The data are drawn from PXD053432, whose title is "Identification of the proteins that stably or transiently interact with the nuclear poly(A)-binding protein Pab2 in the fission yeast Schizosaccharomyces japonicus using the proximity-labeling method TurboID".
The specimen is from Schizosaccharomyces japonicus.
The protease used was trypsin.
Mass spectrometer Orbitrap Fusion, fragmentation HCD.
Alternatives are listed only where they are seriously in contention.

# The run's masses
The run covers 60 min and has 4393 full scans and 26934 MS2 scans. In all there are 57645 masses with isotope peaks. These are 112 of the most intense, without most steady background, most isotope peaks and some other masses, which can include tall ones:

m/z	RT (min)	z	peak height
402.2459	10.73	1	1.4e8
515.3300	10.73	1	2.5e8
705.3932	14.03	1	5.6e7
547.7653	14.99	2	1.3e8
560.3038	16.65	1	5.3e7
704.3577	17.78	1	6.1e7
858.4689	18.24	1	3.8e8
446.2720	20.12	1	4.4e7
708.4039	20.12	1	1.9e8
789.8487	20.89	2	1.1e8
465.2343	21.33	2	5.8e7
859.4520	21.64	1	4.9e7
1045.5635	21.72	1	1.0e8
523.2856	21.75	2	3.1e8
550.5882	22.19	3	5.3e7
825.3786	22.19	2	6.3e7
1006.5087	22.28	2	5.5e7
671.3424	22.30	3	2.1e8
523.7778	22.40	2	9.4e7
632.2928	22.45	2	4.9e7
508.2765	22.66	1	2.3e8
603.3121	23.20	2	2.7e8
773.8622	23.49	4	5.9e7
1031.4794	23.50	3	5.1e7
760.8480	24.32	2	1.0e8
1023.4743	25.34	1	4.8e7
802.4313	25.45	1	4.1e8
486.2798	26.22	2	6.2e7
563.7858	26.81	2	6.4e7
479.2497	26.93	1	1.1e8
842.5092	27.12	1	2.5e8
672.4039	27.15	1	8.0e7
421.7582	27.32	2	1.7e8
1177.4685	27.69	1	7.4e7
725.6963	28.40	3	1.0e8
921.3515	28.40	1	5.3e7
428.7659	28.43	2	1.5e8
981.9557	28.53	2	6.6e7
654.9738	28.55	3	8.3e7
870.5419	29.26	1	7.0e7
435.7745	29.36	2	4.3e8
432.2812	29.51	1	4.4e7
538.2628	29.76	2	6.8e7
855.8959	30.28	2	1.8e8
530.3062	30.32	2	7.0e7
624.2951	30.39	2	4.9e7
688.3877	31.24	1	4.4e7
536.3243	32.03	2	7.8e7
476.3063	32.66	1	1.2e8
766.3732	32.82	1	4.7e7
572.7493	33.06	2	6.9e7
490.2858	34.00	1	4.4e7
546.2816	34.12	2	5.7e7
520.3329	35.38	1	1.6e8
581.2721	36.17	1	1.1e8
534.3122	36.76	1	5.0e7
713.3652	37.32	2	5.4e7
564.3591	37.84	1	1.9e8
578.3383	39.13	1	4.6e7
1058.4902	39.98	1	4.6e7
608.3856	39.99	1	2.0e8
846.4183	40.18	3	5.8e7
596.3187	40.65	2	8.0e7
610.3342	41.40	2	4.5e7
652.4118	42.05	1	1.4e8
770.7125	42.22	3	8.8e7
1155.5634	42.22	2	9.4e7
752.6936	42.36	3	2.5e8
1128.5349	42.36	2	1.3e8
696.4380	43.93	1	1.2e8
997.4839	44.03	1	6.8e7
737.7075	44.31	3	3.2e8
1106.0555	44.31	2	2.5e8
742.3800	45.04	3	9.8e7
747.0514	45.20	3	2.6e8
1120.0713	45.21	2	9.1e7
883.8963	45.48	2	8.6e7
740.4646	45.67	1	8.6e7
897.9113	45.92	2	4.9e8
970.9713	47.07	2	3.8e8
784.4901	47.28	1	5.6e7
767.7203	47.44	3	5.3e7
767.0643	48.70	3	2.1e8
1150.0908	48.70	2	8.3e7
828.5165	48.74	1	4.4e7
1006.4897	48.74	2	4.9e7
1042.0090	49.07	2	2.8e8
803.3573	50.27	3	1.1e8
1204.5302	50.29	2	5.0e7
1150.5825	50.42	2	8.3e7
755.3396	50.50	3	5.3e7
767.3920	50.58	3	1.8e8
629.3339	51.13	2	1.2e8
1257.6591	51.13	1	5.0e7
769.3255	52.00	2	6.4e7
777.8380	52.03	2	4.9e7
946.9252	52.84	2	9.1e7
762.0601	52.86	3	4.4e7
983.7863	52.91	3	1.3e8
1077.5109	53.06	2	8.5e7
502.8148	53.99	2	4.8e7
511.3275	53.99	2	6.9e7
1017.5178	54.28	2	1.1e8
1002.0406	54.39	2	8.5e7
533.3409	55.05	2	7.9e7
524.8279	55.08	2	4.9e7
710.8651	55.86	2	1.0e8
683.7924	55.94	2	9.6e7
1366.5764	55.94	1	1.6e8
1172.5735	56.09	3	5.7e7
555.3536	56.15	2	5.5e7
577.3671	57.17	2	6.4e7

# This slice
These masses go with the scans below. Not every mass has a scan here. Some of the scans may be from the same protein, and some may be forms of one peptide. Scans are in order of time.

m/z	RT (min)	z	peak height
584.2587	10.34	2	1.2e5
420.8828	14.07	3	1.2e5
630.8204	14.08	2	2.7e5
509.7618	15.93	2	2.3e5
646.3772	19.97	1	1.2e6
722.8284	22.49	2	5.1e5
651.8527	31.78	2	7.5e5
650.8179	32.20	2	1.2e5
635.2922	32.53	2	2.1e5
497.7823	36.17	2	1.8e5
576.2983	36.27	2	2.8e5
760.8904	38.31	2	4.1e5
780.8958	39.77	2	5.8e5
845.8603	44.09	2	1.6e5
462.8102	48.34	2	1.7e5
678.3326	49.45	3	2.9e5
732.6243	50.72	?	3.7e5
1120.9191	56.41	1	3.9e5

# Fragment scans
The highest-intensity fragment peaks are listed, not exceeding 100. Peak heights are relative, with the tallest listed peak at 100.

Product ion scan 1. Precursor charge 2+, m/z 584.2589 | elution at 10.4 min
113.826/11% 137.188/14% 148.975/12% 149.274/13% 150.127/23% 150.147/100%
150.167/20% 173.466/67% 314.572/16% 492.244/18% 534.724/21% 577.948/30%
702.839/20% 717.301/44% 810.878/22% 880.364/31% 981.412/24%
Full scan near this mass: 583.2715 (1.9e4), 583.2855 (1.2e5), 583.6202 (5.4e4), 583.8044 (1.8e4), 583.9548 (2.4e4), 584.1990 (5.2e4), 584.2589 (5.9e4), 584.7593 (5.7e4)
Annotated peaks: y9++ 534.724, y6 717.301, y7 880.364, y8 981.412
Peptide: VSTYGESHC(+57.02)K
Confidence in the match: good
Protein: Chorismate synthase (aro2, B6K4C9)

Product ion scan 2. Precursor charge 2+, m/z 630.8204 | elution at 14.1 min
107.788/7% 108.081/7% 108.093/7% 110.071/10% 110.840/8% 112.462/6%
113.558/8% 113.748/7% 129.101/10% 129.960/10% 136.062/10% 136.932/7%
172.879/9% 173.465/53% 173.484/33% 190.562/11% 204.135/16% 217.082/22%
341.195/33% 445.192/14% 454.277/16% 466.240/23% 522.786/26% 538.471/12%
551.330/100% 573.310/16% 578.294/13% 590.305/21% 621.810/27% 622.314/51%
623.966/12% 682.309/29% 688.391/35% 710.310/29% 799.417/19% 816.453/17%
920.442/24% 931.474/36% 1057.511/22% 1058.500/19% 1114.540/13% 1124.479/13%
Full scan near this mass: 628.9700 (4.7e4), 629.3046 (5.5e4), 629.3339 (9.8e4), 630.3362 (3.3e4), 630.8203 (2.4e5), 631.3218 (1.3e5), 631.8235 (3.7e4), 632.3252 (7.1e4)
Annotated peaks: immonium H 110.071, y1-H2O 129.101, y2 204.135, b2 217.082, y3 341.195, b4 445.192, y4 454.277, y8++ 466.240, y9++ 522.786, y5 551.330, y10++ 573.310, p-H2O++ 621.810, p-NH3++ 622.314, y6 688.391, b6 710.310, y7-NH3 799.417, y7 816.453, b8 920.442, y8 931.474, b9 1057.511, b10 1114.540
Peptide: DTLDQHPIHGK
Confidence in the match: firm
Protein: Pyridoxal reductase (SJAG_01543, B6JY84)

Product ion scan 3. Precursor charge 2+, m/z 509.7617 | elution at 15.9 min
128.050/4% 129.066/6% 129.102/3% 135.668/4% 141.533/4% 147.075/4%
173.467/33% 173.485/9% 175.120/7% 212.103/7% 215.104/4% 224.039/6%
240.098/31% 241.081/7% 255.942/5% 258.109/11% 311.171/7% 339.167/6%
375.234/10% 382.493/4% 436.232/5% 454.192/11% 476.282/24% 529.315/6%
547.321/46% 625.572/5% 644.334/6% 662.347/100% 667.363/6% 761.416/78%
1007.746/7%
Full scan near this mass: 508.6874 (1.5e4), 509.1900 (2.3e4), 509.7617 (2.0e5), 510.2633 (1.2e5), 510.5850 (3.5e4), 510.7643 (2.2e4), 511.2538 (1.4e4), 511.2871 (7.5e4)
Annotated peaks: y1 175.120, int. VD 215.104, b2-H2O 240.098, b2-NH3 241.081, b2 258.109, b3-H2O 339.167, y3 375.234, y8-H2O++ 436.232, b4-H2O 454.192, y4 476.282, y5-H2O 529.315, y5 547.321, y6-H2O 644.334, y6 662.347, y7 761.416
Peptide: EQVDATTVR
Confidence in the match: firm
Protein: Chorismate synthase (aro2, B6K4C9)

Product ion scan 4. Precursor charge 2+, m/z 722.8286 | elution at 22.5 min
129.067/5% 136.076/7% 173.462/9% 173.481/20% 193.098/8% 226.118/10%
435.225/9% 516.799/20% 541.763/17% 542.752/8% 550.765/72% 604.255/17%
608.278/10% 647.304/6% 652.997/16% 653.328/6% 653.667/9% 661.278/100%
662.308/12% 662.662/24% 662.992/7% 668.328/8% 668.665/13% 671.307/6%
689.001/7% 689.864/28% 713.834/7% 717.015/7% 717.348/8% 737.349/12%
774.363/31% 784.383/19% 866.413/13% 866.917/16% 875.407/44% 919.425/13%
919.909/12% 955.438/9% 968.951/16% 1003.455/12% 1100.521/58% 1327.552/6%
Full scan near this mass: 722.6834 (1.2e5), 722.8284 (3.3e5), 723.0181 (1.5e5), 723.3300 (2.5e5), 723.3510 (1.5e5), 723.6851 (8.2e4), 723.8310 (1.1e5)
Annotated peaks: b2 129.067, int. PQ 226.118, y10-H2O++ 541.763, y10++ 550.765, y5 604.255, y11++ 608.278, y6 661.278, b7 671.307, p-H2O++ 713.834, y7 774.363, b8 784.383, y8 875.407, y10 1100.521
Peptide: GATDPQTLGPC(+57.02)GDR
Confidence in the match: firm
Protein: Pyridoxal reductase (SJAG_01543, B6JY84)

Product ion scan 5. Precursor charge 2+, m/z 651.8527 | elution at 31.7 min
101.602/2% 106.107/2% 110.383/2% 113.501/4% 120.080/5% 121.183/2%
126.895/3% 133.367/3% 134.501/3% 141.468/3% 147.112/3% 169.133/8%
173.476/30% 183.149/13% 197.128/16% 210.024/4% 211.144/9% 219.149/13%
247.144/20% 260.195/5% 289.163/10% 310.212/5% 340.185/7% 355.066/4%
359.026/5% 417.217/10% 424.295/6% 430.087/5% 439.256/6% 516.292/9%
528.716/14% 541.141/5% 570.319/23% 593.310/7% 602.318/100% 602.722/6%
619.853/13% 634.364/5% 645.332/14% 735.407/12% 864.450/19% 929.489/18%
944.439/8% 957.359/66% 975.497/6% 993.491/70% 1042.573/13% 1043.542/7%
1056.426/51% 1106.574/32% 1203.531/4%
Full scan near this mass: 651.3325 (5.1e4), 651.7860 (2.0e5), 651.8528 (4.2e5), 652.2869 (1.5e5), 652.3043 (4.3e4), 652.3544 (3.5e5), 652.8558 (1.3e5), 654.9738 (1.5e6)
Annotated peaks: y1 147.112, a2 169.133, int. PI-CO 183.149, b2 197.128, int. PI 211.144, y2 260.195, b3 310.212, int. PIE 340.185, b4 439.256, y10-CH4SO++ 570.319, y10-H2O++ 593.310, y10++ 602.318, p-CH4SO++ 619.853, y5 634.364, y6 735.407, y7 864.450, y8-CH4SO 929.489, b8 944.439, y8 993.491, y9-CH4SO 1042.573, y9 1106.574
Peptide: VPIEETM(+15.99)QVLK
Confidence in the match: firm
Protein: Pyridoxal reductase (SJAG_01543, B6JY84)

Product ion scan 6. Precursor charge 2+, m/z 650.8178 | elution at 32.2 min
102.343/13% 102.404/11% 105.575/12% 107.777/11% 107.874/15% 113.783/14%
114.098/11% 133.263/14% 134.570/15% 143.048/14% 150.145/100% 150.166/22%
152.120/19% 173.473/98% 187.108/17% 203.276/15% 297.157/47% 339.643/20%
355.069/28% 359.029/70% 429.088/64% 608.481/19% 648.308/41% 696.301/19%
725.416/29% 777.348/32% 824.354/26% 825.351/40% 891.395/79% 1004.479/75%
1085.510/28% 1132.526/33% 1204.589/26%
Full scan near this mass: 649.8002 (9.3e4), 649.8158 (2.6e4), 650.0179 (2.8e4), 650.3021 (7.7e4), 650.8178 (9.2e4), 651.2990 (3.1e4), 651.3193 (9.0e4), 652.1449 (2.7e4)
Annotated peaks: b3 297.157, y5 648.308, y6 777.348, y7 891.395, y8 1004.479, y9 1132.526
Peptide: PAQINEWTEGR
Confidence in the match: firm
Protein: Malic enzyme (mae2, B6K1R4)

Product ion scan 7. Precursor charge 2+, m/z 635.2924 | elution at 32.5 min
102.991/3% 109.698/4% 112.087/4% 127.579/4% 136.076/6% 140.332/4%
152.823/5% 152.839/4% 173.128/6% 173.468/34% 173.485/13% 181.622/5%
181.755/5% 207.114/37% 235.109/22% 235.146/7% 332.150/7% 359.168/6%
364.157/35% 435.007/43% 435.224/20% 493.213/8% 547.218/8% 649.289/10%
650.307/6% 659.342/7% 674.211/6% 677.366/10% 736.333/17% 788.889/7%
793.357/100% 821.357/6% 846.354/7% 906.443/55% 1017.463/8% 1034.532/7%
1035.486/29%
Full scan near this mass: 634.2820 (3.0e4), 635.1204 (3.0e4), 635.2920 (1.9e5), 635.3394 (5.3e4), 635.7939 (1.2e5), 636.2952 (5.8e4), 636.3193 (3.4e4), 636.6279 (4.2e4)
Annotated peaks: a2 207.114, b2 235.109, b3 364.157, y4 493.213, y7 736.333, y8 793.357, y9 906.443, y10-H2O 1017.463, y10 1035.486
Peptide: SFEIGSGVEGC(+57.02)K
Confidence in the match: firm
Protein: Chorismate synthase (aro2, B6K4C9)

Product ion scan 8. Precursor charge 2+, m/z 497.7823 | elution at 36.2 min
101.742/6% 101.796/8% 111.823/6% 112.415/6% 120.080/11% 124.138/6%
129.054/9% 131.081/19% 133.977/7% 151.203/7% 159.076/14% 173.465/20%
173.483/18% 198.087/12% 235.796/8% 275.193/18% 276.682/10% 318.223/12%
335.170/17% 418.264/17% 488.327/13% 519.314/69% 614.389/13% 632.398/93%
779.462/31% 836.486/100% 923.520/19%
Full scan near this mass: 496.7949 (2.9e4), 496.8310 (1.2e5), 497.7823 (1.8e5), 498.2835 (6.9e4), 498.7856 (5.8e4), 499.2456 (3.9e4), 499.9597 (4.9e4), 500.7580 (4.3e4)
Annotated peaks: immonium F 120.080, a2 131.081, b2 159.076, b3-H2O 198.087, y4 418.264, y5 519.314, y6-H2O 614.389, y6 632.398, y7 779.462, y8 836.486, y9 923.520
Peptide: ASGFLTGTIK
Confidence in the match: firm
Protein: Pyridoxal reductase (SJAG_01543, B6JY84)

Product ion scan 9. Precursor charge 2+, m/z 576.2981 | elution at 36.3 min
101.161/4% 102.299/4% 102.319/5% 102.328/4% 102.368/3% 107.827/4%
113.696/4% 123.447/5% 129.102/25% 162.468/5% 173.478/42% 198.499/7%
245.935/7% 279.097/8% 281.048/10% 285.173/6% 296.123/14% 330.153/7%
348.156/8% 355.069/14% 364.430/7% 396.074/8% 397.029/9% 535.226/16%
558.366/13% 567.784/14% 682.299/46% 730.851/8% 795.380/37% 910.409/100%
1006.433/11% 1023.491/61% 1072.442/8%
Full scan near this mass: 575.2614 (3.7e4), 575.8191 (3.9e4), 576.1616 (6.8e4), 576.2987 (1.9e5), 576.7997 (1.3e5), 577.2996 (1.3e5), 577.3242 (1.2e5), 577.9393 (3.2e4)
Annotated peaks: y4 535.226, p-NH3++ 567.784, y5 682.299, y6 795.380, y7 910.409, y8 1023.491
Peptide: KLDLFEC(+57.02)AR
Confidence in the match: firm
Protein: Pyridoxal reductase (SJAG_01543, B6JY84)

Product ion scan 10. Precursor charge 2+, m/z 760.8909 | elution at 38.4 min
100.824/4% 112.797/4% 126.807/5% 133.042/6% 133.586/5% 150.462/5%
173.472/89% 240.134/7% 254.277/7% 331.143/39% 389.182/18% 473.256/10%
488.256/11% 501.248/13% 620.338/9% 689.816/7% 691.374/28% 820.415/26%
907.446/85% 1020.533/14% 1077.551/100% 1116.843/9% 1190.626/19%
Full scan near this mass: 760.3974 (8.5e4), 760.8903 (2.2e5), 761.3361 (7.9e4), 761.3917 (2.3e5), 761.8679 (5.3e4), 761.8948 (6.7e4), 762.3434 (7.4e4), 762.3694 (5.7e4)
Annotated peaks: immonium C(cam) 133.042, b3 331.143, a5 473.256, b5 501.248, y6 620.338, y7 691.374, y8 820.415, y9 907.446, y10 1020.533, y11 1077.551, y12 1190.626
Peptide: IGC(+57.02)IGLSEASASSIR
Confidence in the match: firm
Protein: Pyridoxal reductase (SJAG_01543, B6JY84)

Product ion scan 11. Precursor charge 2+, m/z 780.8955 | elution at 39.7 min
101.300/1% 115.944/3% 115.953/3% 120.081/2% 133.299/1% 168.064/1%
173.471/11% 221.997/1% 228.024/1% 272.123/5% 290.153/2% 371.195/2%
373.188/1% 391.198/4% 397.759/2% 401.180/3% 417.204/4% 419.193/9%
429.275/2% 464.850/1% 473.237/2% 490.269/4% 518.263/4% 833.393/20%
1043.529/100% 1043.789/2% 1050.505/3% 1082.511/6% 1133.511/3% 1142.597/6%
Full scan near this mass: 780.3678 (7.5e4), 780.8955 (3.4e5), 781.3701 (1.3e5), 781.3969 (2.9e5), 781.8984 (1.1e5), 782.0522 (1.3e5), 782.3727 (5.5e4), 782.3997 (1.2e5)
Annotated peaks: immonium F 120.081, b3 272.123, a4 391.198, b4-H2O 401.180, y8++ 417.204, b4 419.193, a5 490.269, b5 518.263, y8 833.393, y10 1043.529, y11 1142.597
Peptide: EAAFVPIPGC(+57.02)TTAAR
Confidence in the match: good
Protein: Pyridoxal reductase (SJAG_01543, B6JY84)

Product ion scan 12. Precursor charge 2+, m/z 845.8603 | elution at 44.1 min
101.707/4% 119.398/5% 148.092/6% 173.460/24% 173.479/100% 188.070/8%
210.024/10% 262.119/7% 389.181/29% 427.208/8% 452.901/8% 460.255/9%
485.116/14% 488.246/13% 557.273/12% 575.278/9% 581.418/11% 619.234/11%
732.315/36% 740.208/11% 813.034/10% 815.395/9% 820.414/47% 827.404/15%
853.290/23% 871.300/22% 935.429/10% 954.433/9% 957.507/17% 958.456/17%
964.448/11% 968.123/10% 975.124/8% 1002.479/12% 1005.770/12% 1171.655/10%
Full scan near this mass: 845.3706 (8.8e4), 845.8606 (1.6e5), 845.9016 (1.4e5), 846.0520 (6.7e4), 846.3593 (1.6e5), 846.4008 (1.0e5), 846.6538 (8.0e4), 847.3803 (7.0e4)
Annotated peaks: none made
Peptide: no confident match

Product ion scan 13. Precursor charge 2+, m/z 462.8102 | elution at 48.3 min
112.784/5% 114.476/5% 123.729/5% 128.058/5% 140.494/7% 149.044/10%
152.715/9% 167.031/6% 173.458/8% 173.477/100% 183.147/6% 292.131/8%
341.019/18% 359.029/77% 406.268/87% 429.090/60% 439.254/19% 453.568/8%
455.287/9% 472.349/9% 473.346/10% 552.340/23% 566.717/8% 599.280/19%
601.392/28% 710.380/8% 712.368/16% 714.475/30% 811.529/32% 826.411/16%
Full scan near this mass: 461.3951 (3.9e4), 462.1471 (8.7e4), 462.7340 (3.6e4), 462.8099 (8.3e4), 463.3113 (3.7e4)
Annotated peaks: a2 183.147, y7++ 406.268, int. PLEV 439.254, int. LEVI 455.287, y4 472.349, b5 552.340, y5 601.392, y6 714.475, y7 811.529
Peptide: LPLEVILK
Confidence in the match: firm
Protein: GFO/IDH/MocA family oxidoreductase (SJAG_02191, B6K1S9)

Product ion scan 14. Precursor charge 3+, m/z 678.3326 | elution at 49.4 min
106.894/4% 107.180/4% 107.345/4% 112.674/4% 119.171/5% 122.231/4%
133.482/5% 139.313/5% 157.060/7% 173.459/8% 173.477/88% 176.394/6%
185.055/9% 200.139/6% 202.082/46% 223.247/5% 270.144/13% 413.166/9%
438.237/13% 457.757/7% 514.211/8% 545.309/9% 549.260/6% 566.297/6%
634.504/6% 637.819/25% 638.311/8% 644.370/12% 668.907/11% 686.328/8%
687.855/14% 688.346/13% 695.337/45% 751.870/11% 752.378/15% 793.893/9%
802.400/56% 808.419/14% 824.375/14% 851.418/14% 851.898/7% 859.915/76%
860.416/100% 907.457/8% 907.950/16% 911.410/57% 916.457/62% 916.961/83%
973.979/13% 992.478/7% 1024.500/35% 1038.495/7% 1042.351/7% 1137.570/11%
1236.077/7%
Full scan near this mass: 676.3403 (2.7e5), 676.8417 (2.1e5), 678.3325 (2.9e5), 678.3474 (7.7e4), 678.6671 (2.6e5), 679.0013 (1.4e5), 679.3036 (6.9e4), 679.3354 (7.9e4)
Annotated peaks: b2-NH3 185.055, b2 202.082, b4-NH3 413.166, y3 438.237, b5-NH3 514.211, y4-NH3 549.260, y4 566.297, y10++ 637.819, y11-H2O++ 686.328, y5 695.337, y12++ 751.870, y12++ isotope 752.378, y13-NH3++ 793.893, y13++ 802.400, y6 824.375, y14-NH3++ 851.418, y14++ 859.915, y14++ isotope 860.416, y15-H2O++ 907.457, y15-NH3++ 907.950, y7 911.410, y15++ 916.457, y15++ isotope 916.961, b9-NH3 992.478, y8 1024.500, y9 1137.570
Peptide: SNLDTLDHLLSEEQYQK
Confidence in the match: firm
Protein: Pyridoxal reductase (SJAG_01543, B6JY84)

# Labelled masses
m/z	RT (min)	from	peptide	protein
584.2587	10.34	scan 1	VSTYGESHC(+57.02)K	aro2
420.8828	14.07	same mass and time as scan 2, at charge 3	DTLDQHPIHGK	Pyridoxal reductase (B6JY84)
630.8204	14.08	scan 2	DTLDQHPIHGK	Pyridoxal reductase (B6JY84)
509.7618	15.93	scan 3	EQVDATTVR	aro2
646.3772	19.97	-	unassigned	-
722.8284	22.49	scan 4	GATDPQTLGPC(+57.02)GDR	Pyridoxal reductase (B6JY84)
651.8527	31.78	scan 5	VPIEETM(+15.99)QVLK	Pyridoxal reductase (B6JY84)
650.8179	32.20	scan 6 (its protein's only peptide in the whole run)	PAQINEWTEGR	mae2 (rests on one peptide)
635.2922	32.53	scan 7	SFEIGSGVEGC(+57.02)K	aro2
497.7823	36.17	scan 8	ASGFLTGTIK	Pyridoxal reductase (B6JY84)
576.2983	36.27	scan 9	KLDLFEC(+57.02)AR	Pyridoxal reductase (B6JY84)
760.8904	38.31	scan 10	IGC(+57.02)IGLSEASASSIR	Pyridoxal reductase (B6JY84)
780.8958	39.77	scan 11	EAAFVPIPGC(+57.02)TTAAR	Pyridoxal reductase (B6JY84)
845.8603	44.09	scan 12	unassigned	-
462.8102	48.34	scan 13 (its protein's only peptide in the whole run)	LPLEVILK	GFO/IDH/MocA family oxidoreductase (B6K1S9) (rests on one peptide)
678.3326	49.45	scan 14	SNLDTLDHLLSEEQYQK	Pyridoxal reductase (B6JY84)
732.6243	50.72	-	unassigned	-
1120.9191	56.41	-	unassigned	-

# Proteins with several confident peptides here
- Scans 1, 3 and 7: 3 peptides of Chorismate synthase (aro2, B6K4C9). These scans cover residues 10-19, 193-201 and 264-275 of its 388 residues.
- Scans 2, 4, 5, 8, 9, 10, 11 and 14: 8 peptides of Pyridoxal reductase (SJAG_01543, B6JY84). These scans cover residues 86-99, 118-126, 131-141, 149-163, 208-217, 276-290, 293-309 and 312-322 of its 334 residues.